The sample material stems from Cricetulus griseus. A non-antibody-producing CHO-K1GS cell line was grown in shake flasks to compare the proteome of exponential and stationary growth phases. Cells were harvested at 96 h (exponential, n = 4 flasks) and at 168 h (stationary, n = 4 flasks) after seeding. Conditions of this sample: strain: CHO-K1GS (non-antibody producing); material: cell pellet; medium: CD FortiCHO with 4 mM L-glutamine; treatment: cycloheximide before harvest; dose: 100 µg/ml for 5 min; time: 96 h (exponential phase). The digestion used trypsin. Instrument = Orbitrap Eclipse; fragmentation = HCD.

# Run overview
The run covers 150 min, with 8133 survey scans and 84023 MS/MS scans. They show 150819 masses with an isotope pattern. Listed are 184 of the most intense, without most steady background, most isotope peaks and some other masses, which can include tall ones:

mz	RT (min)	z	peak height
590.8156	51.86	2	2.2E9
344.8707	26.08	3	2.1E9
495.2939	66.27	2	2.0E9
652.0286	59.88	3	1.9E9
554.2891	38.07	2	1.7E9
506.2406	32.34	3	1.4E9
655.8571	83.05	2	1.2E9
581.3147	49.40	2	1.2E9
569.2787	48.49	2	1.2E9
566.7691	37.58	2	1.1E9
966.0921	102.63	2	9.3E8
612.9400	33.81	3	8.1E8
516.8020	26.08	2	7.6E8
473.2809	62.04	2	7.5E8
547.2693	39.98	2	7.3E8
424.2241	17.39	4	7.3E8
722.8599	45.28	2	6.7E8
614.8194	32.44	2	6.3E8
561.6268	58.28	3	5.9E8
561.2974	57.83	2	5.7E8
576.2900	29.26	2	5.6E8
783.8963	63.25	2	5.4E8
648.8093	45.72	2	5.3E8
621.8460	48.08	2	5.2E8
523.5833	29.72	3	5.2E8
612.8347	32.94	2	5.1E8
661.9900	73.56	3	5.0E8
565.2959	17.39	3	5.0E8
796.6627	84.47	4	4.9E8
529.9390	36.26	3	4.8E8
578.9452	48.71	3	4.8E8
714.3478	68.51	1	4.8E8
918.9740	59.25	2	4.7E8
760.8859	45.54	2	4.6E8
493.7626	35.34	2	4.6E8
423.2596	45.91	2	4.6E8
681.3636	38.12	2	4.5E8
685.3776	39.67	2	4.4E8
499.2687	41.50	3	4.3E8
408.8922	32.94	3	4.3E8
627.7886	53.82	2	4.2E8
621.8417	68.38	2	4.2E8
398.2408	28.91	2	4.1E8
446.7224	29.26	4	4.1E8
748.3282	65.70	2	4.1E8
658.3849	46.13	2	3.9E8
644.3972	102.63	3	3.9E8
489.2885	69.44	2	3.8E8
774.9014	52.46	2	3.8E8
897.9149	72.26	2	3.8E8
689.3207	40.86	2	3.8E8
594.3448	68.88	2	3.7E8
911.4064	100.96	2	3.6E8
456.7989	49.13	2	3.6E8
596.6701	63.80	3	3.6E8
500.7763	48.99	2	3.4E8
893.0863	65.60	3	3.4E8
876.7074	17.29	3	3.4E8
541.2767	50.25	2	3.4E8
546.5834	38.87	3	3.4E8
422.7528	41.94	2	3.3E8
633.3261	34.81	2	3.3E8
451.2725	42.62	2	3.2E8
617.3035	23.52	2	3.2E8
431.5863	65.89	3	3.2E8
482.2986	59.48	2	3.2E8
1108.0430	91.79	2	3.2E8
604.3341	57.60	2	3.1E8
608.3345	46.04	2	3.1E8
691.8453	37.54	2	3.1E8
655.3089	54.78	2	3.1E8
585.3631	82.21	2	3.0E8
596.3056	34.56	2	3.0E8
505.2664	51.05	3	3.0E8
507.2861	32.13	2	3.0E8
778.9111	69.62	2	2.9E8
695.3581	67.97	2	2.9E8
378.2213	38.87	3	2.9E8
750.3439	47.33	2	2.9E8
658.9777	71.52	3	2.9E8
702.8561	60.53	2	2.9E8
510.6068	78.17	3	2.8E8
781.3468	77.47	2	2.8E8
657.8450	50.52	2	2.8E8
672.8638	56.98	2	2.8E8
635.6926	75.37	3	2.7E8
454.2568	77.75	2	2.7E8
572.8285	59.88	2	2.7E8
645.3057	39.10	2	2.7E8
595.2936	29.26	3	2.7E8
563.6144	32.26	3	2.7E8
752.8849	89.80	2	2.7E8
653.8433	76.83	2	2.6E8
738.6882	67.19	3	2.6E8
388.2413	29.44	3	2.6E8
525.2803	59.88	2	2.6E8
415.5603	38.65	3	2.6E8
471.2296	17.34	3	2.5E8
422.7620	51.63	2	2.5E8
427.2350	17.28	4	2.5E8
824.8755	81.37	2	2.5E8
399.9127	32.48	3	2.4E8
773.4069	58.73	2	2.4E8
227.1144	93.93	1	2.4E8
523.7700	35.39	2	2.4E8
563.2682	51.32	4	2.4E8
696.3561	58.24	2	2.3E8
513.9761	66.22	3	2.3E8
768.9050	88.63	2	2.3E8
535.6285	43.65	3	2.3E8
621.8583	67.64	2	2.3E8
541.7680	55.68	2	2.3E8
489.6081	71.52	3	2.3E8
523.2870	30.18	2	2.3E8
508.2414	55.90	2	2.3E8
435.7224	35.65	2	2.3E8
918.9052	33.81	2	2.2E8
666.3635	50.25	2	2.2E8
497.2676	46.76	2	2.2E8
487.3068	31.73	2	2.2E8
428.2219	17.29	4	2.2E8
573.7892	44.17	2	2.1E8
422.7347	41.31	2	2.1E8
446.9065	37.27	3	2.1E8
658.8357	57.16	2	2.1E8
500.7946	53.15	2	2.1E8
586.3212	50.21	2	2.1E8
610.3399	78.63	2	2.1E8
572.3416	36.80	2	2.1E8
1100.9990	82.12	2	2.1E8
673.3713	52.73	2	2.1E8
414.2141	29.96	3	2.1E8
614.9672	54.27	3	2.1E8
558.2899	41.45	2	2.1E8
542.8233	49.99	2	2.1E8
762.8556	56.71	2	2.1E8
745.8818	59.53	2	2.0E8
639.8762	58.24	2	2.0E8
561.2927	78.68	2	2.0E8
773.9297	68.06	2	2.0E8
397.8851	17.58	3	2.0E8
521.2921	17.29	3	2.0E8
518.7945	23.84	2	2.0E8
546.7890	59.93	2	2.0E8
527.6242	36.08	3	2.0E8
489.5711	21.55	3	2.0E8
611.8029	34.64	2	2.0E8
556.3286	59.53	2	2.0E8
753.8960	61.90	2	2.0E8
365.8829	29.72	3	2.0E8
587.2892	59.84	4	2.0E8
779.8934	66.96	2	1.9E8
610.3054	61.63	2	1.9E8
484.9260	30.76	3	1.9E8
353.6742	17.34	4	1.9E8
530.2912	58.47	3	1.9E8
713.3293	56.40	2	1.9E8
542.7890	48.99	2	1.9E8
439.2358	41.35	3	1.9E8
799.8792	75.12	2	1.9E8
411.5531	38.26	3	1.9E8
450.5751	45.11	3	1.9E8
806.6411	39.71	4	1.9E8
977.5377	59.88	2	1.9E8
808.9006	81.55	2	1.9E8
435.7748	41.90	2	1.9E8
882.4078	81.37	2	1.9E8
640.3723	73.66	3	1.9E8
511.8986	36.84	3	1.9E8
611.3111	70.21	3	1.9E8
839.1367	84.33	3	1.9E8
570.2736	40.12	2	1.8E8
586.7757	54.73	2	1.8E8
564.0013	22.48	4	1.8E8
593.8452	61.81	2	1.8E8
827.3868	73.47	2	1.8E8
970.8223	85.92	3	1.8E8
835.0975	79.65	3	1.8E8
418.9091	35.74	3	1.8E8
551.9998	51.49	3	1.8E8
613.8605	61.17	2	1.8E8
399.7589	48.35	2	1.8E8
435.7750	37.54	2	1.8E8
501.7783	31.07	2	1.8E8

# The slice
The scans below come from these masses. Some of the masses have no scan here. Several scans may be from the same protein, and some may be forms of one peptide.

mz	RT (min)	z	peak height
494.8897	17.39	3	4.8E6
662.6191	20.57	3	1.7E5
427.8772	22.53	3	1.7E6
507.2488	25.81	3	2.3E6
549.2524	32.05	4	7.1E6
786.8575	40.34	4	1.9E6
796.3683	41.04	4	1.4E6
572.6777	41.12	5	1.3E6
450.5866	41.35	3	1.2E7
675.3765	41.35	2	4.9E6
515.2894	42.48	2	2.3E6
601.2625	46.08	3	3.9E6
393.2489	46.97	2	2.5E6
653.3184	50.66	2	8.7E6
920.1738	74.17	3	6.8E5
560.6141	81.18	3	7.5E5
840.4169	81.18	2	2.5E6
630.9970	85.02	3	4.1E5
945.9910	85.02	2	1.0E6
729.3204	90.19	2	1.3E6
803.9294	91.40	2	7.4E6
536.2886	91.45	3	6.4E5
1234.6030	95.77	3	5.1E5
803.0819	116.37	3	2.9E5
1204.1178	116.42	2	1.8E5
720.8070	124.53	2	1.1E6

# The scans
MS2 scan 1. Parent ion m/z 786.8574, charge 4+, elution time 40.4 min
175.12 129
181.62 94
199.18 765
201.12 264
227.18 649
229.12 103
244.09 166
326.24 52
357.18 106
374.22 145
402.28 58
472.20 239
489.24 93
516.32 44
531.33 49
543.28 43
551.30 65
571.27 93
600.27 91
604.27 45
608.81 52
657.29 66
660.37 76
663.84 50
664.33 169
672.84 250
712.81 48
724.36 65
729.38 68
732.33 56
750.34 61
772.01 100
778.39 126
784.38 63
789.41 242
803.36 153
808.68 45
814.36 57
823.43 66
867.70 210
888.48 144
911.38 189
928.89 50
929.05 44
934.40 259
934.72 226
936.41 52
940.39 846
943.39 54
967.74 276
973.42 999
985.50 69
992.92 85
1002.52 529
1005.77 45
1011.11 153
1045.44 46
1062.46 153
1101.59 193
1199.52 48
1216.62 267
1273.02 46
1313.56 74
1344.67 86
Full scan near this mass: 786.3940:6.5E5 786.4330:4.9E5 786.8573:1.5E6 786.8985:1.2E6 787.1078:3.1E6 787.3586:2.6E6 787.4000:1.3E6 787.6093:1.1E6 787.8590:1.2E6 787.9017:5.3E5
Proposed sequence: LLVSMC(+57.02)QGNRDENQSVNHQMAQDDAQR
Confidence: firm, 99%
From: Annexin (Anxa7, A0A8C2M2V3)
Fragment ions: 175.12 = y1 | 199.18 = a2 | 227.18 = b2 | 244.09 = int EN | 326.24 = b3 | 374.22 = y3 | 489.24 = y4 | 600.27 = y10++ | 604.27 = y5 | 657.29 = y11++ | 732.33 = y6 | 750.34 = y13++ | 803.36 = y7 | 867.70 = y22+++ | 911.38 = y23+++ | 934.40 = y8 | 940.39 = y24+++ | 973.42 = y25+++ | 1011.11 = y26+++ | 1045.44 = y9-NH3 | 1062.46 = y9 | 1199.52 = y10 | 1313.56 = y11

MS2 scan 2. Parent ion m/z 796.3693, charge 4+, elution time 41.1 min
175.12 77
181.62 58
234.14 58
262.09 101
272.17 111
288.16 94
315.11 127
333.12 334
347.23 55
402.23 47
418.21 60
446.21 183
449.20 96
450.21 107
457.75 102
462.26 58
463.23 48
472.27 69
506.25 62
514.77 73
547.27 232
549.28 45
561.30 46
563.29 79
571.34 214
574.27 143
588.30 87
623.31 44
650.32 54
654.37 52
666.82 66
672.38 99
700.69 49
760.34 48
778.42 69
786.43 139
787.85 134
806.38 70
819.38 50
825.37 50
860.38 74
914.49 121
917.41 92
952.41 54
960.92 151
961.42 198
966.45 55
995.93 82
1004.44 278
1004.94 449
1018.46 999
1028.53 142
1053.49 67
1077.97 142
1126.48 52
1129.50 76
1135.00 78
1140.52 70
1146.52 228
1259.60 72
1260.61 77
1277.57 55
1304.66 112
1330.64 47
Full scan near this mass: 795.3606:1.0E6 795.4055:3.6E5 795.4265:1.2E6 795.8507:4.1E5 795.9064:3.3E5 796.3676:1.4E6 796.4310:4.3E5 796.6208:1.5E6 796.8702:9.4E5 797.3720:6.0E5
Proposed sequence: RPFAVTNQNFSSNAENQHSSFGSQPSSEK
Confidence: firm, 99%
From: Leukocyte receptor cluster member 8 isoform X5 (LOC100774417, A0A9J7GI76)
Fragment ions: 457.75 = b8++ | 472.27 = b4 | 506.25 = b9-NH3++ | 514.77 = b9++ | 547.27 = y5 | 571.34 = b5 | 588.30 = b10++ | 623.31 = b11-NH3++ | 654.37 = b6-H2O | 666.82 = b12-NH3++ | 672.38 = b6 | 760.34 = y14++ | 786.43 = b7 | 819.38 = y8 | 860.38 = y16++ | 914.49 = b8 | 917.41 = y17++ | 952.41 = y18-NH3++ | 960.92 = y18++ | 961.42 = y18++ iso1 | 966.45 = y9 | 995.93 = y19-NH3++ | 1004.44 = y19++ | 1004.94 = y19++ iso1 | 1028.53 = b9 | 1053.49 = y10 | 1077.97 = y20++ | 1126.48 = y21-NH3++ | 1135.00 = y21++ | 1140.52 = y11 | 1277.57 = y12

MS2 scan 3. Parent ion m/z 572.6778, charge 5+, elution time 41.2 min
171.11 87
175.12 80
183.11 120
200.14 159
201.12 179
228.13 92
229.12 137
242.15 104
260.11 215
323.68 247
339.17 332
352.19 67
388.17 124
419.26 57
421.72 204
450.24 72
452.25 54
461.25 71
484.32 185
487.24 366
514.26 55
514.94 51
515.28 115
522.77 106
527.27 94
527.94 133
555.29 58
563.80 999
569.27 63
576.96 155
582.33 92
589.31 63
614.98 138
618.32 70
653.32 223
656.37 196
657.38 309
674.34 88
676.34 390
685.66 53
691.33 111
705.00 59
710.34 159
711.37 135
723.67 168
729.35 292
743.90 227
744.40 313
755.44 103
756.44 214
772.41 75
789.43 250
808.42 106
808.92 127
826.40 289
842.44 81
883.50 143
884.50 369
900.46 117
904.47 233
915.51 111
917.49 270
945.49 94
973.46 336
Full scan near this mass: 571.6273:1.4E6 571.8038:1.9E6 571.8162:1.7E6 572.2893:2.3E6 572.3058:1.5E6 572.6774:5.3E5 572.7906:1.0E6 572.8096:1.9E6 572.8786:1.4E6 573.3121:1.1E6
Proposed sequence: no peptide assigned
Part of the spectrum fits: GLFDEYGSKK, 2+, precursor 572.29. Ions: 171.11 = b2 | 419.26 = y4 | 582.33 = y5 | 711.37 = y6 | 826.40 = y7 | 973.46 = y8

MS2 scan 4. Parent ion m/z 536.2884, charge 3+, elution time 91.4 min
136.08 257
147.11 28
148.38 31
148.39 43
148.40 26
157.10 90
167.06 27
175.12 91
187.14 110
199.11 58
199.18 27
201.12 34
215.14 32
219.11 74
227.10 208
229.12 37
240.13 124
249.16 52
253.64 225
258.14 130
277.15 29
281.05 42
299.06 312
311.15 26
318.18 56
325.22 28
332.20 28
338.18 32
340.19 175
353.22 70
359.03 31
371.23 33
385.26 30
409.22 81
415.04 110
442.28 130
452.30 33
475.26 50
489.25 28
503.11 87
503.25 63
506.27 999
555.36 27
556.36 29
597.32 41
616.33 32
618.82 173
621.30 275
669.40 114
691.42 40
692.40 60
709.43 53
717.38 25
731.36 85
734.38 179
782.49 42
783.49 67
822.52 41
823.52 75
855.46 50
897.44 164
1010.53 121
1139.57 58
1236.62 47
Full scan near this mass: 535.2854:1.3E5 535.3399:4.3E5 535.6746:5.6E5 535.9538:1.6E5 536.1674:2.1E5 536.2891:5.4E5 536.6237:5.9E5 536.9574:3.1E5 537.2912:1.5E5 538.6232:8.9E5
Proposed sequence: GVTLPELYLDPAYR
Confidence: firm, 99%
From: Carnitine O-palmitoyltransferase 2, mitochondrial (Cpt2, G3GTN3)
Fragment ions: 136.08 = immonium Y | 157.10 = b2 | 175.12 = y1 | 187.14 = int TL-CO | 199.11 = int PE-CO | 201.12 = int VT | 215.14 = int TL | 227.10 = int PE | 229.12 = int LD | 240.13 = b3-H2O | 249.16 = int LY-CO | 253.64 = y4++ | 258.14 = b3 | 277.15 = int LY | 311.15 = y5++ | 338.18 = y2 | 340.19 = int LPE | 353.22 = b4-H2O | 371.23 = b4 | 409.22 = y3 | 489.25 = y4-NH3 | 503.25 = int PELY | 506.27 = y4 | 597.32 = b6 | 616.33 = int PELYL | 618.82 = y10++ | 621.30 = y5 | 692.40 = b7-H2O | 731.36 = int PELYLD | 734.38 = y6 | 855.46 = b8-H2O | 897.44 = y7 | 1010.53 = y8 | 1139.57 = y9 | 1236.62 = y10
Further peaks fit a co-eluting peptide: RVPVLGSLLNLPGIR, 3+, precursor 535.34. Ions: 442.28 = y4 | 452.30 = b4 | 555.36 = y5 | 669.40 = y6 | 709.43 = b7 | 782.49 = y7 | 822.52 = b8

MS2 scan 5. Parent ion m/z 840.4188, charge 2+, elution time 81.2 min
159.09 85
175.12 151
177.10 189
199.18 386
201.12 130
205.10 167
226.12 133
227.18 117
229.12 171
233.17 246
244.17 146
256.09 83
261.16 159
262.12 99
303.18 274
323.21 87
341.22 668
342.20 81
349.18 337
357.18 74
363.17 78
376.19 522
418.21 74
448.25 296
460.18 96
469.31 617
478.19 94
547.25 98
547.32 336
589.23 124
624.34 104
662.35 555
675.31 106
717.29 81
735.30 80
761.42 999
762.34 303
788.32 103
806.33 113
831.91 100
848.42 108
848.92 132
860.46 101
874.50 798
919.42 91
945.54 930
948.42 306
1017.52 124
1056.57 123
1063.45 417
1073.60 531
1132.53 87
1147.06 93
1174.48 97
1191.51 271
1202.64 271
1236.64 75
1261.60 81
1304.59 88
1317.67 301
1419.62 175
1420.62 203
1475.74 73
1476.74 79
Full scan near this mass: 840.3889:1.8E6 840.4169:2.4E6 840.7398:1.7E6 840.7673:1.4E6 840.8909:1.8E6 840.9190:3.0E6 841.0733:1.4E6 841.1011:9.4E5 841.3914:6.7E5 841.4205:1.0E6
Proposed sequence: GFGTDEQAIVDVVSSR
Confidence: firm, 99%
From: Annexin (Anxa7, A0A8C2M2V3)
Fragment ions: 175.12 = y1 | 177.10 = a2 | 205.10 = b2 | 262.12 = b3 | 349.18 = y3 | 363.17 = b4 | 448.25 = y4 | 460.18 = b5-H2O | 478.19 = b5 | 547.32 = y5 | 589.23 = b6-H2O | 662.35 = y6 | 717.29 = b7-H2O | 735.30 = b7 | 761.42 = y7 | 788.32 = b8-H2O | 806.33 = b8 | 831.91 = precursor-NH3++ | 874.50 = y8 | 919.42 = b9 | 945.54 = y9 | 1056.57 = y10-NH3 | 1073.60 = y10 | 1202.64 = y11 | 1317.67 = y12 | 1475.74 = y14 | 1476.74 = y14 iso1
Further peaks fit a co-eluting peptide: IFDLQDWSQEDQR, 2+, precursor 840.39. Ions: 261.16 = b2 | 303.18 = y2 | 376.19 = b3 | 418.21 = y3 | 547.25 = y4 | 675.31 = y5 | 762.34 = y6 | 948.42 = y7 | 1063.45 = y8 | 1191.51 = y9 | 1304.59 = y10 | 1419.62 = y11

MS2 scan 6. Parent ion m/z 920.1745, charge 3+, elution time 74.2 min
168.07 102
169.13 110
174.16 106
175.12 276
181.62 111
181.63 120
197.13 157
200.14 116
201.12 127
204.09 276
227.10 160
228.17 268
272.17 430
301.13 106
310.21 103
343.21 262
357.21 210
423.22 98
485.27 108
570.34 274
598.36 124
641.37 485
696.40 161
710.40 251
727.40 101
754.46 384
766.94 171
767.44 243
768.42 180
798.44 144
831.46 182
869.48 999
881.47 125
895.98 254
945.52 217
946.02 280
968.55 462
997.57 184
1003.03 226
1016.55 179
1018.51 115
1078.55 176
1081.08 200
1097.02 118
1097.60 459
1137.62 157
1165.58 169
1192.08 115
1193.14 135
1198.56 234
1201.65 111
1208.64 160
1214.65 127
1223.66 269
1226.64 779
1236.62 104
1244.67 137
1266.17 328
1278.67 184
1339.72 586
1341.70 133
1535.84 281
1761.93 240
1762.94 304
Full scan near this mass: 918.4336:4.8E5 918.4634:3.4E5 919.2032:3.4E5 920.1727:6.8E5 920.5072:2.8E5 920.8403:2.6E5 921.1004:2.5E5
Proposed sequence: VKEQLEAAKPEPVIEEVDLANLAPR
Confidence: firm, 99%
From: Coiled-coil domain containing 12 (Ccdc12, G3HKS3)
Fragment ions: 169.13 = int PV-CO | 175.12 = y1 | 197.13 = int PV | 200.14 = int AK | 227.10 = int PE | 228.17 = b2 | 272.17 = y2 | 310.21 = int PVI | 343.21 = y3 | 357.21 = b3 | 423.22 = int PEPV | 485.27 = b4 | 570.34 = y5 | 598.36 = b5 | 641.37 = y6 | 710.40 = b13++ | 727.40 = b6 | 754.46 = y7 | 766.94 = b14++ | 767.44 = b14++ iso1 | 768.42 = y14++ | 798.44 = b7 | 831.46 = b15++ | 881.47 = y16++ | 895.98 = b16++ | 945.52 = b17++ | 946.02 = b17++ iso1 | 968.55 = y9 | 997.57 = b9 | 1003.03 = b18++ | 1016.55 = y19++ | 1081.08 = y20++ | 1097.60 = y10 | 1137.62 = y21++ | 1193.14 = y22-NH3++ | 1201.65 = y22++ | 1208.64 = b22++ | 1223.66 = b11 | 1226.64 = y11 | 1266.17 = y23++ | 1339.72 = y12 | 1535.84 = y14 | 1761.93 = y16 | 1762.94 = y16 iso1

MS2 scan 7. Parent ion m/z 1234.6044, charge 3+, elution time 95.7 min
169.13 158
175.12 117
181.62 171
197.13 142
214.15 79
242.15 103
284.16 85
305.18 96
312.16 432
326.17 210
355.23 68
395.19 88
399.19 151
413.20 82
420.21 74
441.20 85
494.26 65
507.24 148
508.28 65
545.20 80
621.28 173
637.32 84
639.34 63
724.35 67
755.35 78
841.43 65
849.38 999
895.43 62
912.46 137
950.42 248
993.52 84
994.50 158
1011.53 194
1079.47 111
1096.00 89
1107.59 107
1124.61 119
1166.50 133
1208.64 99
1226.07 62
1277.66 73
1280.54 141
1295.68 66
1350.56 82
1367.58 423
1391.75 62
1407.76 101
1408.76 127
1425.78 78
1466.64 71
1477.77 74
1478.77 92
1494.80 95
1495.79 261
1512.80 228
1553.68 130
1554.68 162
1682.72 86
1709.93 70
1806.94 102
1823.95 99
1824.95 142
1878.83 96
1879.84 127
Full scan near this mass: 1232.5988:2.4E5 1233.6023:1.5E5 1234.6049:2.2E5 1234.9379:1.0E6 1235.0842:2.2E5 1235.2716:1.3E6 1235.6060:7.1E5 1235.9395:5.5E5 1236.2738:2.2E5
Proposed sequence: QLLFSDHAVLTSLSPVDPVESVSNSETPMNSDTGK
Confidence: firm, 99%
From: Vezatin (Vezt, A0A8C2MI93)
Fragment ions: 169.13 = int PV-CO | 197.13 = int PV | 214.15 = a2 | 242.15 = b2 | 284.16 = int SPV | 305.18 = y3 | 312.16 = int PVD | 326.17 = int PVE | 355.23 = b3 | 399.19 = int SPVD | 413.20 = int PVES | 420.21 = y4 | 441.20 = int DPVE | 507.24 = y5 | 508.28 = int PVDPV | 545.20 = int PMNSD | 621.28 = y6 | 637.32 = int PVDPVE | 841.43 = b7 | 849.38 = y8 | 895.43 = b8-NH3 | 912.46 = b8 | 950.42 = y9 | 993.52 = b9-H2O | 994.50 = b9-NH3 | 1011.53 = b9 | 1079.47 = y10 | 1107.59 = b10-NH3 | 1124.61 = b10 | 1166.50 = y11 | 1208.64 = b11-NH3 | 1280.54 = y12 | 1350.56 = y13-NH3 | 1367.58 = y13 | 1407.76 = b13-H2O | 1408.76 = b13-H2O iso1 | 1425.78 = b13 | 1466.64 = y14 | 1494.80 = b14-H2O | 1495.79 = b14-NH3 | 1512.80 = b14 | 1553.68 = y15 | 1554.68 = y15 iso1 | 1682.72 = y16 | 1806.94 = b17-NH3 | 1823.95 = b17 | 1824.95 = b17 iso1 | 1878.83 = y18 | 1879.84 = y18 iso1

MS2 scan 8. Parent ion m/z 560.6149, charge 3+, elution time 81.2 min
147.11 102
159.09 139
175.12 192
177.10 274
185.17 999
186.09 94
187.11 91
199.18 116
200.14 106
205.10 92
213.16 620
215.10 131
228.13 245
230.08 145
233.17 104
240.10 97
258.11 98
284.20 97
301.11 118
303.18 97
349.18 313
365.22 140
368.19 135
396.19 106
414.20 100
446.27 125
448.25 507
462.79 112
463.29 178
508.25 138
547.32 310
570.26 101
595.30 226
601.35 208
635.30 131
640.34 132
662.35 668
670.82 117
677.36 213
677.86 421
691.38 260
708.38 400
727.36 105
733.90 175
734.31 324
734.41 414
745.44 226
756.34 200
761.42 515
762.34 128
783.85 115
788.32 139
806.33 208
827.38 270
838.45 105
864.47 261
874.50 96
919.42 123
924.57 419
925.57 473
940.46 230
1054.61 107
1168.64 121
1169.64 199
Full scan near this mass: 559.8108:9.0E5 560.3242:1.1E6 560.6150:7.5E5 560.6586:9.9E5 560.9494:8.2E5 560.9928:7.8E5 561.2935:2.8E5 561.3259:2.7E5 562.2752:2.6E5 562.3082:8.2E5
Same neutral mass as scan 5, at another charge and at about the same time. Recurring here: that scan's b9, y1, y3, y4, y5, y6, y7 and y8.
Proposed sequence: GFGTDEQAIVDVVSSR
Confidence: firm, 99%
From: Annexin (Anxa7, A0A8C2M2V3)
Fragment ions: 175.12 = y1 | 177.10 = a2 | 205.10 = b2 | 284.20 = int AIV | 349.18 = y3 | 448.25 = y4 | 547.32 = y5 | 662.35 = y6 | 761.42 = y7 | 788.32 = b8-H2O | 806.33 = b8 | 874.50 = y8 | 919.42 = b9
Further peaks fit a co-eluting peptide: VLLGQDEPLIHVFAK, 3+, precursor 560.32. Ions: 147.11 = y1 | 213.16 = b2 | 365.22 = y3 | 601.35 = y5 | 924.57 = y8 | 1168.64 = y10

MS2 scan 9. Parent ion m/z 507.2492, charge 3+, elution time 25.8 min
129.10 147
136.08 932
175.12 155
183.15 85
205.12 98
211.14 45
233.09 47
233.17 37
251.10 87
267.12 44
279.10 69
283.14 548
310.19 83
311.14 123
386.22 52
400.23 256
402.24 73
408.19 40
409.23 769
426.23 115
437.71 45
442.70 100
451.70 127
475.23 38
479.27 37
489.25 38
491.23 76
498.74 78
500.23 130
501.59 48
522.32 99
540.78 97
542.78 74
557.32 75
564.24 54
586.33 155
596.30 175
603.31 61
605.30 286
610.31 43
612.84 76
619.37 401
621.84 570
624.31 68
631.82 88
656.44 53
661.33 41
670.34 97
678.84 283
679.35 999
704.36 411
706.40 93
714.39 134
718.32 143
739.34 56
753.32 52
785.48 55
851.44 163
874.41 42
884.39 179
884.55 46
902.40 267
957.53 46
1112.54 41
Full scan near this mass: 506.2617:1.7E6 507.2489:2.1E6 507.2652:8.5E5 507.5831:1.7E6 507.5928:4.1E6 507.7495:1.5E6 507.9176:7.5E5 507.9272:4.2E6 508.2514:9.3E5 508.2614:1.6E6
Proposed sequence: YFETQHQSVPQR
Confidence: firm, 99%
From: Vezatin (Vezt, A0A8C2MI93)
Fragment ions: 136.08 = immonium Y | 175.12 = y1 | 283.14 = a2 | 311.14 = b2 | 400.23 = y3 | 426.23 = y7++ | 540.78 = y9++ | 586.33 = y5 | 596.30 = y10-H2O++ | 605.30 = y10++ | 678.84 = y11++ | 714.39 = y6

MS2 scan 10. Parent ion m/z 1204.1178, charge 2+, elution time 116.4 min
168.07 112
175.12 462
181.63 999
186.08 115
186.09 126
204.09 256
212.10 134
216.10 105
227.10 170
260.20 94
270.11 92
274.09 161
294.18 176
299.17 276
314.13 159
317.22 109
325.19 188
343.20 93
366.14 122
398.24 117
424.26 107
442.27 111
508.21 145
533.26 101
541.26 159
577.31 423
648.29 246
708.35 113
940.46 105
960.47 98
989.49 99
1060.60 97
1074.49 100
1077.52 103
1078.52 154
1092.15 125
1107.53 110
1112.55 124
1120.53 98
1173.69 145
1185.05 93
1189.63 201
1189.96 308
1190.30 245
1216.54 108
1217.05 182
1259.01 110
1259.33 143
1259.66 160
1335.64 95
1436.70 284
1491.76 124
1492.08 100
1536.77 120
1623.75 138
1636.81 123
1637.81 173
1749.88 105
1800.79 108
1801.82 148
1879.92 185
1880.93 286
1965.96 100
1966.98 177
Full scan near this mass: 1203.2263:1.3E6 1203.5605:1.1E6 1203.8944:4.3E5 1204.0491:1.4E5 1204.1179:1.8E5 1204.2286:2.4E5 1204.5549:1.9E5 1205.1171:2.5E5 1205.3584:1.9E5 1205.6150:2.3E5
Proposed sequence: TALGVSELTVTDLFQAIDQEEK
Confidence: good, 90%
From: Lysophosphatidylcholine acyltransferase 1 (LOC103161085, A0A9J7FDL4)
Fragment ions: 325.19 = b4-H2O | 343.20 = b4 | 424.26 = b5-H2O | 442.27 = b5 | 533.26 = y4 | 648.29 = y5 | 960.47 = y8 | 1107.53 = y9 | 1335.64 = y11 | 1436.70 = y12 | 1636.81 = y14 | 1637.81 = y14 iso1 | 1749.88 = y15 | 1965.96 = y17 | 1966.98 = y17 iso1

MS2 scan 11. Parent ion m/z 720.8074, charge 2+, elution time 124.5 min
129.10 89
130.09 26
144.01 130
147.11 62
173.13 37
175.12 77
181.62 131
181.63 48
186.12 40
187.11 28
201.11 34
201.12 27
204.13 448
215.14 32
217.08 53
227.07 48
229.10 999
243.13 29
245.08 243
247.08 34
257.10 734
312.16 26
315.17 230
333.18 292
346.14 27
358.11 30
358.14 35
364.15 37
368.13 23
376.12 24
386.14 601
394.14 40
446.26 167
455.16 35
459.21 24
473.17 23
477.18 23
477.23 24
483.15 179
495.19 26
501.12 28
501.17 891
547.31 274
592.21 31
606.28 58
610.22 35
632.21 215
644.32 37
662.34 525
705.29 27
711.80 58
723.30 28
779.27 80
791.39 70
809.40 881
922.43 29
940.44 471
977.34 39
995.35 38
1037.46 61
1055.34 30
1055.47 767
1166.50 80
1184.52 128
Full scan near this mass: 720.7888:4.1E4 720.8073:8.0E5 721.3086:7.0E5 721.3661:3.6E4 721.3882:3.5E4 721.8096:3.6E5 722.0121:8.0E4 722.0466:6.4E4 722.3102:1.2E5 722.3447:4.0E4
Proposed sequence: C(+39.99)LEDMFDTLEGK
Confidence: fair, 75%
From: Carnitine O-palmitoyltransferase 2, mitochondrial (Cpt2, G3GTN3), if the peptide is right
Fragment ions: 129.10 = y1-H2O | 130.09 = y1-NH3 | 147.11 = y1 | 186.12 = y2-H2O | 187.11 = y2-NH3 | 204.13 = y2 | 215.14 = int TL | 217.08 = int DT | 227.07 = int ED-H2O | 229.10 = a2 | 243.13 = int LE | 245.08 = int ED | 247.08 = int DM | 257.10 = b2 | 315.17 = y3-H2O | 333.18 = y3 | 346.14 = int FDT-H2O | 358.11 = int EDM-H2O | 358.14 = a3 | 364.15 = int FDT | 368.13 = b3-H2O | 376.12 = int EDM | 386.14 = b3 | 394.14 = int DMF | 446.26 = y4 | 473.17 = a4 | 477.23 = int FDTL | 483.15 = b4-H2O | 495.19 = int MFDT | 501.17 = b4 | 547.31 = y5 | 632.21 = b5 | 644.32 = y6-H2O | 662.34 = y6 | 711.80 = precursor-H2O++ | 779.27 = b6 | 791.39 = y7-H2O | 809.40 = y7 | 922.43 = y8-H2O | 940.44 = y8 | 977.34 = b8-H2O | 995.35 = b8 | 1037.46 = y9-H2O | 1055.47 = y9 | 1166.50 = y10-H2O | 1184.52 = y10

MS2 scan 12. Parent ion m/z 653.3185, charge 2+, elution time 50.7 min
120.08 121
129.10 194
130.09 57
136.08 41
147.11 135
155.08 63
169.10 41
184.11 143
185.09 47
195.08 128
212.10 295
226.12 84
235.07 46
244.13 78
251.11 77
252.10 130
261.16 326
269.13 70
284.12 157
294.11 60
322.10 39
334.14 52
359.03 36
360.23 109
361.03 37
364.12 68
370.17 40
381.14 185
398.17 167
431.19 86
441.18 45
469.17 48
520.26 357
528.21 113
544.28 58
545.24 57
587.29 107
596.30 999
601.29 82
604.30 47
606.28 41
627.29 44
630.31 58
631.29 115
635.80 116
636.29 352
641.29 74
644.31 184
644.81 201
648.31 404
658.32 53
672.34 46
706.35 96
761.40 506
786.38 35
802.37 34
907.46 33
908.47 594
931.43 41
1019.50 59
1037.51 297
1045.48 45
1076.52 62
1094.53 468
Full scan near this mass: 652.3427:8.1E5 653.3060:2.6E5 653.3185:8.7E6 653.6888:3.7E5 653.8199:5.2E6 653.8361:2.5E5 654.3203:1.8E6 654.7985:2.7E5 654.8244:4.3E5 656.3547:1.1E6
Proposed sequence: NPGEFLQC(+57.02)VNK
Confidence: firm, 99%
From: Carnitine O-palmitoyltransferase 2, mitochondrial (Cpt2, G3GTN3)
Fragment ions: 120.08 = immonium F | 129.10 = y1-H2O | 130.09 = y1-NH3 | 147.11 = y1 | 155.08 = int PG | 184.11 = a2 | 195.08 = b2-NH3 | 212.10 = b2 | 244.13 = y2-NH3 | 251.11 = b3-H2O | 252.10 = b3-NH3 | 261.16 = y2 | 269.13 = b3 | 284.12 = int PGE | 334.14 = int GEF | 360.23 = y3 | 370.17 = a4 | 381.14 = b4-NH3 | 398.17 = b4 | 431.19 = int PGEF | 520.26 = y4 | 528.21 = b5-NH3 | 544.28 = int PGEFL | 545.24 = b5 | 587.29 = y10-H2O++ | 596.30 = y10++ | 631.29 = y5-NH3 | 641.29 = b6-NH3 | 644.31 = precursor-H2O++ | 644.81 = precursor-NH3++ | 648.31 = y5 | 658.32 = b6 | 672.34 = int PGEFLQ | 761.40 = y6 | 786.38 = b7 | 908.47 = y7 | 1019.50 = y8-H2O | 1037.51 = y8 | 1045.48 = b9 | 1076.52 = y9-H2O | 1094.53 = y9

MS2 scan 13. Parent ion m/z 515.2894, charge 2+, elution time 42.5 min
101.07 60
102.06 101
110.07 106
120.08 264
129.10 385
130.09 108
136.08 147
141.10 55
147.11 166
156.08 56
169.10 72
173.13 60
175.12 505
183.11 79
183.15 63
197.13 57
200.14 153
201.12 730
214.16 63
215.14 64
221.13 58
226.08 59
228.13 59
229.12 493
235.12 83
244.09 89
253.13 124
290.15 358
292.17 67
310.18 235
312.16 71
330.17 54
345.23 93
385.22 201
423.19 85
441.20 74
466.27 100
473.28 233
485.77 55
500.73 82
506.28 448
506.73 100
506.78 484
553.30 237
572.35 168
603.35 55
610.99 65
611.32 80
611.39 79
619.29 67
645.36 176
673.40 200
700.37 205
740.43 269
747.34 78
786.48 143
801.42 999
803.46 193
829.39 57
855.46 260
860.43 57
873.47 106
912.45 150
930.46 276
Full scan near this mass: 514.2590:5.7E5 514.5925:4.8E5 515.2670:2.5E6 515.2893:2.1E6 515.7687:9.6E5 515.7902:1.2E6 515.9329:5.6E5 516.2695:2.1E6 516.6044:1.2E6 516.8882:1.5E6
Proposed sequence: QDLTVQGIR
Confidence: firm, 99%
From: Leukocyte receptor cluster member 8 isoform X5 (LOC100774417, A0A9J7GI76)
Fragment ions: 101.07 = a1 | 175.12 = y1 | 226.08 = b2-H2O | 244.09 = b2 | 345.23 = y3 | 441.20 = b4-NH3 | 473.28 = y4 | 506.28 = precursor-H2O++ | 506.78 = precursor-NH3++ | 572.35 = y5 | 673.40 = y6 | 786.48 = y7 | 855.46 = b8
Further peaks fit a co-eluting peptide: VETFSGVYK, 2+, precursor 515.27. Ions: 147.11 = y1 | 229.12 = b2 | 310.18 = y2 | 330.17 = b3 | 466.27 = y4 | 553.30 = y5 | 700.37 = y6 | 801.42 = y7 | 930.46 = y8

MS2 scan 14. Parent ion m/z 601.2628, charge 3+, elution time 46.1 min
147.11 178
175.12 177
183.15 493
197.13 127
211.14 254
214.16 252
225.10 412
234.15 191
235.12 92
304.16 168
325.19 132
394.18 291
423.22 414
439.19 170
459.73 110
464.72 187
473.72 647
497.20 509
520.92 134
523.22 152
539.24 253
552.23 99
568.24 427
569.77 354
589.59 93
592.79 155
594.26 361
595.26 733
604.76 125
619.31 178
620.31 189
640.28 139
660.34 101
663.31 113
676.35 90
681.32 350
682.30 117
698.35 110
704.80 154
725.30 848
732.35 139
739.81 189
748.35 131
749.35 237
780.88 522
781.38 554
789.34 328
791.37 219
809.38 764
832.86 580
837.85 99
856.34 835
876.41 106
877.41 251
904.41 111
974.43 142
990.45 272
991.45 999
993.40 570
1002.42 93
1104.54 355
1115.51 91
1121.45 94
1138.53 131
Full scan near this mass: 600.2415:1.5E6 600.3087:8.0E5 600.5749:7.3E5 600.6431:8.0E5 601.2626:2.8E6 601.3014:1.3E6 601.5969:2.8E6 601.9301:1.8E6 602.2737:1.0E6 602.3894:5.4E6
Proposed sequence: HSVDELQHMMAEC(+57.02)SK
Confidence: firm, 99%
From: Carnitine O-palmitoyltransferase 2, mitochondrial (Cpt2, G3GTN3)
Fragment ions: 147.11 = y1 | 225.10 = b2 | 234.15 = y2 | 394.18 = y3 | 439.19 = b4 | 464.72 = b8-H2O++ | 473.72 = b8++ | 497.20 = y8++ | 523.22 = y4 | 539.24 = b9++ | 552.23 = y9-H2O++ | 568.24 = b5 | 594.26 = y5 | 595.26 = precursor-H2O+++ | 604.76 = b10++ | 640.28 = b11++ | 663.31 = b6-H2O | 681.32 = b6 | 682.30 = y11++ | 704.80 = b12++ | 725.30 = y6 | 739.81 = y12++ | 789.34 = y13++ | 791.37 = b7-H2O | 809.38 = b7 | 832.86 = y14++ | 856.34 = y7 | 993.40 = y8 | 1121.45 = y9

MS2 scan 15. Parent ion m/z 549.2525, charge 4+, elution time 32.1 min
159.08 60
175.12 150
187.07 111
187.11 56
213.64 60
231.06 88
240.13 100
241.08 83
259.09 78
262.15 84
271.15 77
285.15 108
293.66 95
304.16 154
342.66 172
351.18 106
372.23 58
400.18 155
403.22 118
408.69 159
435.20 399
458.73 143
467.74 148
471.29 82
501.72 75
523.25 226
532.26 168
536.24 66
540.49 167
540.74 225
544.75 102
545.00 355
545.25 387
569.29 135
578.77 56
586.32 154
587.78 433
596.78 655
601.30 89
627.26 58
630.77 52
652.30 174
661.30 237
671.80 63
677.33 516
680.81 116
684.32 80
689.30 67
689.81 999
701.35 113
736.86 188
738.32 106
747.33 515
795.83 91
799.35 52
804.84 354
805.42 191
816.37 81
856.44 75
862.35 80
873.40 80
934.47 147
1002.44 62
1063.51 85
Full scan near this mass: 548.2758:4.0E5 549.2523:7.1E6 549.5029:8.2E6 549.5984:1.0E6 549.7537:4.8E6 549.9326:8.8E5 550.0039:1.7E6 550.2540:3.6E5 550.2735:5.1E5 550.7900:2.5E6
Proposed sequence: AAFFAERFESWEDDQVPK with a sodium ion in place of a proton (+21.982 Da) (unlocalised)
Confidence: speculative, 35%
From: Lipopolysaccharide-responsive and beige-like anchor protein (Lrba, A0A9J7F2H9), if the peptide is right
Fragment ions: 285.15 = y5-NH3++ | 293.66 = y5++ | 342.66 = y6-NH3++ | 351.18 = y6++ | 471.29 = y4 | 544.75 = precursor-H2O++++ | 545.00 = precursor-NH3++++ | 545.25 = precursor-NH3++++ iso1 | 569.29 = y5-NH3 | 578.77 = b10++ | 586.32 = y5 | 684.32 = y6-NH3 | 701.35 = y6 | 738.32 = b12-H2O++ | 747.33 = b12++ | 795.83 = b13-H2O++ | 804.84 = b13++ | 862.35 = b14++

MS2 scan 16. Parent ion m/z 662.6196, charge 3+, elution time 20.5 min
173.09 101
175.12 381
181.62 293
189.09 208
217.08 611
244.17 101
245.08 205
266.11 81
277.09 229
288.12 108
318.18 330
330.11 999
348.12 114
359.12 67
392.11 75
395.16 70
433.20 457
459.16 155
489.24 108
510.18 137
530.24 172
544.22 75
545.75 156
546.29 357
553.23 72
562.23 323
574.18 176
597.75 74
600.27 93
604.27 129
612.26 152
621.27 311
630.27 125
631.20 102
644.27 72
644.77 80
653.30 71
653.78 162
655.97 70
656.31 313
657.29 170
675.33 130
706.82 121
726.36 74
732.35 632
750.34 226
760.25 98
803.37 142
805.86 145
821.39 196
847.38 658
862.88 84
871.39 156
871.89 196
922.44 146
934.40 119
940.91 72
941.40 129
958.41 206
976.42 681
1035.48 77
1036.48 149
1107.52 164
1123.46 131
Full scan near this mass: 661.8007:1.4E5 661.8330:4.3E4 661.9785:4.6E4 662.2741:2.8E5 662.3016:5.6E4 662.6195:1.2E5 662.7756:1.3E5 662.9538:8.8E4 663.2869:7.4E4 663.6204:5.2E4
Compared with scan 1, the neutral mass is about 1158.56 Da lighter. The peaks in common include scan 1's y1, y4, y5, y7, y8, y10++, y11++ and y13++.
Proposed sequence: DENQSVNHQMAQDDAQR
Confidence: firm, 99%
From: Annexin (Anxa7, A0A8C2M2V3)
Fragment ions: 175.12 = y1 | 217.08 = a2 | 245.08 = b2 | 359.12 = b3 | 489.24 = y4 | 600.27 = y10++ | 604.27 = y5 | 657.29 = y11++ | 706.82 = y12++ | 750.34 = y13++ | 803.37 = y7 | 805.86 = y14-NH3++ | 862.88 = y15-NH3++ | 871.39 = y15++ | 871.89 = y15++ iso1 | 934.40 = y8
Further peaks fit a co-eluting peptide: EAM(+15.99)EDGEIDGNK, 2+, precursor 662.27. Ions: 318.18 = y3 | 348.12 = b3 | 433.20 = y4 | 546.29 = y5 | 675.33 = y6 | 732.35 = y7 | 847.38 = y8 | 976.42 = y9 | 1123.46 = y10

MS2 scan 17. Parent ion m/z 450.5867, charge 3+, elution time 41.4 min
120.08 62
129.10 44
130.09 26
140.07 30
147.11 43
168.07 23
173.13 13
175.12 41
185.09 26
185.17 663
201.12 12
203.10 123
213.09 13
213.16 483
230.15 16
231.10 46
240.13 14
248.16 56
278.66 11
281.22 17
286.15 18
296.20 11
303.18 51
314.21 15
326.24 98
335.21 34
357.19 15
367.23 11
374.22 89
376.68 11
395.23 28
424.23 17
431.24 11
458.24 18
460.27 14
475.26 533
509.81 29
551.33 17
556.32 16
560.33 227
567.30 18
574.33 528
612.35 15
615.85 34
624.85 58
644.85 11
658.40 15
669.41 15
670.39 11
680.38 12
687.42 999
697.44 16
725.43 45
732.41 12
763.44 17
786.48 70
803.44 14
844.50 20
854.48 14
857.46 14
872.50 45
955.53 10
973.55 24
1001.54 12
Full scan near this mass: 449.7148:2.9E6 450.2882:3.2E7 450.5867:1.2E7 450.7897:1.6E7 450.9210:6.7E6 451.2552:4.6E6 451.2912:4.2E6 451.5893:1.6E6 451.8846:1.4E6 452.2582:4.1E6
Proposed sequence: TETVRPASIFTK
Confidence: firm, 99%
From: Carnitine O-palmitoyltransferase 2, mitochondrial (Cpt2, G3GTN3)
Fragment ions: 120.08 = immonium F | 129.10 = y1-H2O | 130.09 = y1-NH3 | 147.11 = y1 | 203.10 = a2 | 213.09 = b2-H2O | 230.15 = y2-H2O | 231.10 = b2 | 248.16 = y2 | 395.23 = y3 | 460.27 = y8++ | 509.81 = y9++ | 551.33 = y10-H2O++ | 560.33 = y10++ | 615.85 = y11-H2O++ | 624.85 = y11++ | 763.44 = y7 | 955.53 = b9
Further peaks fit a co-eluting peptide: LVIVTAGAR, 2+, precursor 450.29. Ions: 175.12 = y1 | 213.16 = b2 | 303.18 = y3 | 326.24 = b3 | 374.22 = y4 | 475.26 = y5 | 574.33 = y6 | 687.42 = y7 | 786.48 = y8

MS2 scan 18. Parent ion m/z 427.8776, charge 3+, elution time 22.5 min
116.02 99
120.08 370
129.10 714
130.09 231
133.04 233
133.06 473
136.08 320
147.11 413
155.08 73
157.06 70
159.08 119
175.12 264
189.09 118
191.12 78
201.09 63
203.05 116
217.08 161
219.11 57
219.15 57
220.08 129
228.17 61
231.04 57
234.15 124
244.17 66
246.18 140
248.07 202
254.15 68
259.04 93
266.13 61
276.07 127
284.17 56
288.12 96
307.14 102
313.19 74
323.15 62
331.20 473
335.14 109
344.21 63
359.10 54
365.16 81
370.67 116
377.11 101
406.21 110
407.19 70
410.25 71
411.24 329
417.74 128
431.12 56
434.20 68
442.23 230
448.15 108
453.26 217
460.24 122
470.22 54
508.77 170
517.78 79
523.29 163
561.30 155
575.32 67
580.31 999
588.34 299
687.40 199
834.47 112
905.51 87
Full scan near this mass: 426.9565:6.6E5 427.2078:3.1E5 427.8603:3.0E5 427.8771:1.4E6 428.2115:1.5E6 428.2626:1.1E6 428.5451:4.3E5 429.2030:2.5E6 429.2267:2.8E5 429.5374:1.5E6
Proposed sequence: C(+57.02)SEAFVKEPSK
Confidence: firm, 99%
From: Carnitine O-palmitoyltransferase 2, mitochondrial (Cpt2, G3GTN3)
Fragment ions: 120.08 = immonium F | 129.10 = y1-H2O | 130.09 = y1-NH3 | 133.04 = a1 | 147.11 = y1 | 189.09 = int SE-CO | 191.12 = int AF-CO | 201.09 = int EA | 217.08 = int SE | 219.11 = int AF | 220.08 = a2 | 228.17 = int VK | 234.15 = y2 | 248.07 = b2 | 288.12 = int SEA | 313.19 = y3-H2O | 331.20 = y3 | 344.21 = y6++ | 359.10 = b3-H2O | 377.11 = b3 | 417.74 = y7++ | 442.23 = y4-H2O | 448.15 = b4 | 453.26 = y8++ | 460.24 = y4 | 508.77 = y9-H2O++ | 517.78 = y9++ | 561.30 = y10++ | 588.34 = y5 | 687.40 = y6 | 834.47 = y7 | 905.51 = y8

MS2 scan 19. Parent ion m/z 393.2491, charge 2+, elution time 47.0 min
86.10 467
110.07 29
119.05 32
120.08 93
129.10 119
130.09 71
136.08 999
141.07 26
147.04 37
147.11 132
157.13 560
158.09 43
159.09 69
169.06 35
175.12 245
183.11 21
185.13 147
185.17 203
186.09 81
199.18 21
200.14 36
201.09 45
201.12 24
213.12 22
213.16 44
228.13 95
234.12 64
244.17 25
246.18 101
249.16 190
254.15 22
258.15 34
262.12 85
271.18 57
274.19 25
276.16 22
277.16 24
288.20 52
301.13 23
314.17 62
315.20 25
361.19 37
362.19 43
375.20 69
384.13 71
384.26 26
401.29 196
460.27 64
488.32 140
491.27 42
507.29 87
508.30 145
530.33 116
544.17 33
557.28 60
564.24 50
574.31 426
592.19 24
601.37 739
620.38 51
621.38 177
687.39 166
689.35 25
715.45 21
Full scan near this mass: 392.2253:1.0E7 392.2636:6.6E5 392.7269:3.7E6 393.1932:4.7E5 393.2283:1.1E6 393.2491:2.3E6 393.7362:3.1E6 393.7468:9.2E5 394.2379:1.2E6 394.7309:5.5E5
Proposed sequence: AIAELIR
Confidence: firm, 98%
From: Coiled-coil domain containing 12 (Ccdc12, G3HKS3)
Fragment ions: 86.10 = immonium L/I | 157.13 = a2 | 158.09 = y1-NH3 | 175.12 = y1 | 185.13 = b2 | 271.18 = y2-NH3 | 288.20 = y2 | 314.17 = int IAE | 384.26 = y3-NH3 | 401.29 = y3 | 530.33 = y4 | 601.37 = y5

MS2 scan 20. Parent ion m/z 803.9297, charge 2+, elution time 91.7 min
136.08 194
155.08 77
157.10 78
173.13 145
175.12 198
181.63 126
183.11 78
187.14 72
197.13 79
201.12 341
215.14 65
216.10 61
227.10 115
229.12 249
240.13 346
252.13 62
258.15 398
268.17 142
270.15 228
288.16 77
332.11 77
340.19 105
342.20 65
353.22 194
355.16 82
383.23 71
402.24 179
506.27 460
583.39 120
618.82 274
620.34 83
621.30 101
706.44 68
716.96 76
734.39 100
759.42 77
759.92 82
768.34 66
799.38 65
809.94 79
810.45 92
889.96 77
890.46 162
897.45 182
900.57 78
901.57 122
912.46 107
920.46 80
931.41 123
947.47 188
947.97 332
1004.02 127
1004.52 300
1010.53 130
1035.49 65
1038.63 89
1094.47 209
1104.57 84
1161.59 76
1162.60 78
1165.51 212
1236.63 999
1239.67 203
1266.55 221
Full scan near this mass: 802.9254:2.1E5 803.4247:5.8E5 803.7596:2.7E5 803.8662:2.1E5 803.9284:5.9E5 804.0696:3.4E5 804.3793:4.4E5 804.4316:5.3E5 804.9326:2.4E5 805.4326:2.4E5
The same neutral mass as scan 4, in a different charge state and at about the same time. The peaks in common include that scan's y1, y4, y5, y6, y7, y8, y10 and y10++.
Proposed sequence: GVTLPELYLDPAYR
Confidence: firm, 99%
From: Carnitine O-palmitoyltransferase 2, mitochondrial (Cpt2, G3GTN3)
Fragment ions: 136.08 = immonium Y | 157.10 = b2 | 175.12 = y1 | 240.13 = b3-H2O | 258.15 = b3 | 340.19 = int LPE | 353.22 = b4-H2O | 506.27 = y4 | 618.82 = y10++ | 621.30 = y5 | 734.39 = y6 | 897.45 = y7 | 1010.53 = y8 | 1236.63 = y10
Further peaks fit a co-eluting peptide: DLLTAYYDVDYEK, 2+, precursor 804.38. Ions: 229.12 = b2 | 342.20 = b3 | 768.34 = y6 | 931.41 = y7 | 1094.47 = y8 | 1165.51 = y9 | 1266.55 = y10

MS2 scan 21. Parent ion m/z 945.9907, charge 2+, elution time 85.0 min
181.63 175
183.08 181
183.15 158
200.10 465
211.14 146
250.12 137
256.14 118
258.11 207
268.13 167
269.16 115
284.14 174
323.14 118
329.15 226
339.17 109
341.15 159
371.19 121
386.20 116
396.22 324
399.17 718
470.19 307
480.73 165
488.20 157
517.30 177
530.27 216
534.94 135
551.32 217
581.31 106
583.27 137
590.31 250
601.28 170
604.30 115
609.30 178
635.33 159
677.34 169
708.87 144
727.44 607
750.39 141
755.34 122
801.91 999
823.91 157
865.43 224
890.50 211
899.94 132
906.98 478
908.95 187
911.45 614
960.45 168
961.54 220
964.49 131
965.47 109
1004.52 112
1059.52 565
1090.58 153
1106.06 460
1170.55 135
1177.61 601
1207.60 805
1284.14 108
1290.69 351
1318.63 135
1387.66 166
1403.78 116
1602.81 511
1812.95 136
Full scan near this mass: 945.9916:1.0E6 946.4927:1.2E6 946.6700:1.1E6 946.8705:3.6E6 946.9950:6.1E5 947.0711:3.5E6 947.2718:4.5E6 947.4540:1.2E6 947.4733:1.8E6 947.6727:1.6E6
Proposed sequence: ETQELLSEAYPILEQK
Confidence: firm, 99%
From: Vezatin (Vezt, A0A8C2MI93)
Fragment ions: 341.15 = b3-H2O | 371.19 = int QEL | 386.20 = y3-H2O | 470.19 = b4-H2O | 488.20 = b4 | 517.30 = y4 | 583.27 = b5-H2O | 601.28 = b5 | 727.44 = y6 | 890.50 = y7 | 961.54 = y8 | 1090.58 = y9 | 1177.61 = y10 | 1290.69 = y11 | 1403.78 = y12

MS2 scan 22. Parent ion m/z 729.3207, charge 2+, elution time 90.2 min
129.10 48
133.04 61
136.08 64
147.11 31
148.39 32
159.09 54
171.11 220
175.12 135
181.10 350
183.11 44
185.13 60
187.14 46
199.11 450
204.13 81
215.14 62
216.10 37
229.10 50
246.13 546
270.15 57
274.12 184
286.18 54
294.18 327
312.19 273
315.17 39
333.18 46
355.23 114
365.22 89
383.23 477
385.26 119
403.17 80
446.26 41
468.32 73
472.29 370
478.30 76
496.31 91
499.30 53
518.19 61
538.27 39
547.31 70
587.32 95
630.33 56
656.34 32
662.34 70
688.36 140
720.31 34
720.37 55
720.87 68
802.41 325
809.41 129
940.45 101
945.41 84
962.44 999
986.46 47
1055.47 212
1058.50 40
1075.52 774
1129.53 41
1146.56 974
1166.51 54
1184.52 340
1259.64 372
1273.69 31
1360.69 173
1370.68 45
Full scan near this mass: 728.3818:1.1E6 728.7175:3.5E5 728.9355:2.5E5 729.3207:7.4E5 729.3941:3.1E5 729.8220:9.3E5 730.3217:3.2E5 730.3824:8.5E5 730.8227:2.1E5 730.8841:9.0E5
Proposed sequence: C(+57.02)LEDMFDTLEGK
Confidence: firm, 99%
From: Carnitine O-palmitoyltransferase 2, mitochondrial (Cpt2, G3GTN3)
Fragment ions: 129.10 = y1-H2O | 133.04 = a1 | 147.11 = y1 | 204.13 = y2 | 246.13 = a2 | 274.12 = b2 | 315.17 = y3-H2O | 333.18 = y3 | 403.17 = b3 | 446.26 = y4 | 518.19 = b4 | 547.31 = y5 | 662.34 = y6 | 720.31 = precursor-H2O++ | 809.41 = y7 | 940.45 = y8 | 1055.47 = y9 | 1166.51 = y10-H2O | 1184.52 = y10

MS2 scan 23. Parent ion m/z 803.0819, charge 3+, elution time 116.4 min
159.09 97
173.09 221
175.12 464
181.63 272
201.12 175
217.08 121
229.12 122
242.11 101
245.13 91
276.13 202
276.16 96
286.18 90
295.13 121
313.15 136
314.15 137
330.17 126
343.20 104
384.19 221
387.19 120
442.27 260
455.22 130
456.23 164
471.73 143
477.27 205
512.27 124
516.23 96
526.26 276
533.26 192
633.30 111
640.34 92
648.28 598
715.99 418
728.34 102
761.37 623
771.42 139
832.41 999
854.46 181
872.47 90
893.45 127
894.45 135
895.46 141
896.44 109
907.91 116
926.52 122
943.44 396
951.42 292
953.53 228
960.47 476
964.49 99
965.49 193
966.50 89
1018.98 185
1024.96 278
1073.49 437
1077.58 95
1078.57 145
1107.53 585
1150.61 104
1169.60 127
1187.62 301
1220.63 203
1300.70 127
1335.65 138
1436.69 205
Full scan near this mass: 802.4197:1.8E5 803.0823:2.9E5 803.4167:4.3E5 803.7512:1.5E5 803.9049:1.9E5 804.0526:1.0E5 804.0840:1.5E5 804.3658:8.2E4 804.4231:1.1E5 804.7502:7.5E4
Same neutral mass as scan 10, at another charge and at about the same time. Shared peaks include scan 10's b4, b5, y4, y5, y8, y9, y11 and y12.
Proposed sequence: TALGVSELTVTDLFQAIDQEEK
Confidence: firm, 99%
From: Lysophosphatidylcholine acyltransferase 1 (LOC103161085, A0A9J7FDL4)
Fragment ions: 173.09 = b2 | 201.12 = int TV | 217.08 = int SE | 229.12 = int DL | 276.13 = int FQ | 276.16 = y2 | 286.18 = b3 | 330.17 = int SEL | 343.20 = b4 | 387.19 = y3-H2O | 442.27 = b5 | 471.73 = y8-H2O++ | 516.23 = y4-NH3 | 533.26 = y4 | 648.28 = y5 | 761.37 = y6 | 771.42 = b8 | 832.41 = y7 | 854.46 = b9-H2O | 872.47 = b9 | 943.44 = y8-NH3 | 953.53 = b10-H2O | 960.47 = y8 | 1107.53 = y9 | 1169.60 = b12-H2O | 1187.62 = b12 | 1220.63 = y10 | 1300.70 = b13 | 1335.65 = y11 | 1436.69 = y12

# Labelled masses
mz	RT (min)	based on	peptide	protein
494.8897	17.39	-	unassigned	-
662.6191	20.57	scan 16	DENQSVNHQMAQDDAQR	Anxa7
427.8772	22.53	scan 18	C(+57.02)SEAFVKEPSK	Cpt2
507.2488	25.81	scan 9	YFETQHQSVPQR	Vezt
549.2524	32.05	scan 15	AAFFAERFESWEDDQVPK with a sodium ion in place of a proton (+21.982 Da) (unlocalised) (only a guess)	Lrba, if the peptide is right
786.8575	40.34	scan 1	LLVSMC(+57.02)QGNRDENQSVNHQMAQDDAQR	Anxa7
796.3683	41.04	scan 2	RPFAVTNQNFSSNAENQHSSFGSQPSSEK	Leukocyte receptor cluster member 8 isoform X5 (A0A9J7GI76)
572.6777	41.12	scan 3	unassigned	-
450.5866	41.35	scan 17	TETVRPASIFTK	Cpt2
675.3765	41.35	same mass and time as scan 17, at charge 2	TETVRPASIFTK	Cpt2
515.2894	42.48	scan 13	QDLTVQGIR	Leukocyte receptor cluster member 8 isoform X5 (A0A9J7GI76)
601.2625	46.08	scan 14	HSVDELQHMMAEC(+57.02)SK	Cpt2
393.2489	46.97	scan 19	AIAELIR	Ccdc12
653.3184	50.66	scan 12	NPGEFLQC(+57.02)VNK	Cpt2
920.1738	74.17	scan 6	VKEQLEAAKPEPVIEEVDLANLAPR	Ccdc12
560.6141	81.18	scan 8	GFGTDEQAIVDVVSSR	Anxa7
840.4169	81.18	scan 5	GFGTDEQAIVDVVSSR	Anxa7
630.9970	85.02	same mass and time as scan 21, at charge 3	ETQELLSEAYPILEQK	Vezt
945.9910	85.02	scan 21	ETQELLSEAYPILEQK	Vezt
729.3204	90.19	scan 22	C(+57.02)LEDMFDTLEGK	Cpt2
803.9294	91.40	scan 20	GVTLPELYLDPAYR	Cpt2
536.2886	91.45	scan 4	GVTLPELYLDPAYR	Cpt2
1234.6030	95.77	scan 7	QLLFSDHAVLTSLSPVDPVESVSNSETPMNSDTGK	Vezt
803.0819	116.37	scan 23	TALGVSELTVTDLFQAIDQEEK	Lysophosphatidylcholine acyltransferase 1 (A0A9J7FDL4)
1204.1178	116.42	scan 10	TALGVSELTVTDLFQAIDQEEK	Lysophosphatidylcholine acyltransferase 1 (A0A9J7FDL4)
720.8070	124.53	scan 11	C(+39.99)LEDMFDTLEGK (uncertain)	Cpt2, if the peptide is right

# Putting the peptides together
- Scans 1, 5, 8 and 16: 3 peptides of Annexin (Anxa7, A0A8C2M2V3). These scans cover residues 175-190 and 297-323 of its 463 residues.
- Scans 2 and 13: 2 peptides of Leukocyte receptor cluster member 8 isoform X5 (LOC100774417, A0A9J7GI76). These scans cover residues 242-270 and 626-634 of its 818 residues.
- Scans 4, 12, 14, 17, 18, 20 and 22: 6 peptides of Carnitine O-palmitoyltransferase 2, mitochondrial (Cpt2, G3GTN3). These scans cover residues 500-511, 513-538, 568-581 and 633-655 of its 659 residues. Scan 11 may belong here too.
- Scans 6 and 19: 2 peptides of Coiled-coil domain containing 12 (Ccdc12, G3HKS3). These scans cover residues 86-110 and 134-140 of its 166 residues.
- Scans 7, 9 and 21: 3 peptides of Vezatin (Vezt, A0A8C2MI93). These scans cover residues 405-416, 463-478 and 608-642 of its 785 residues.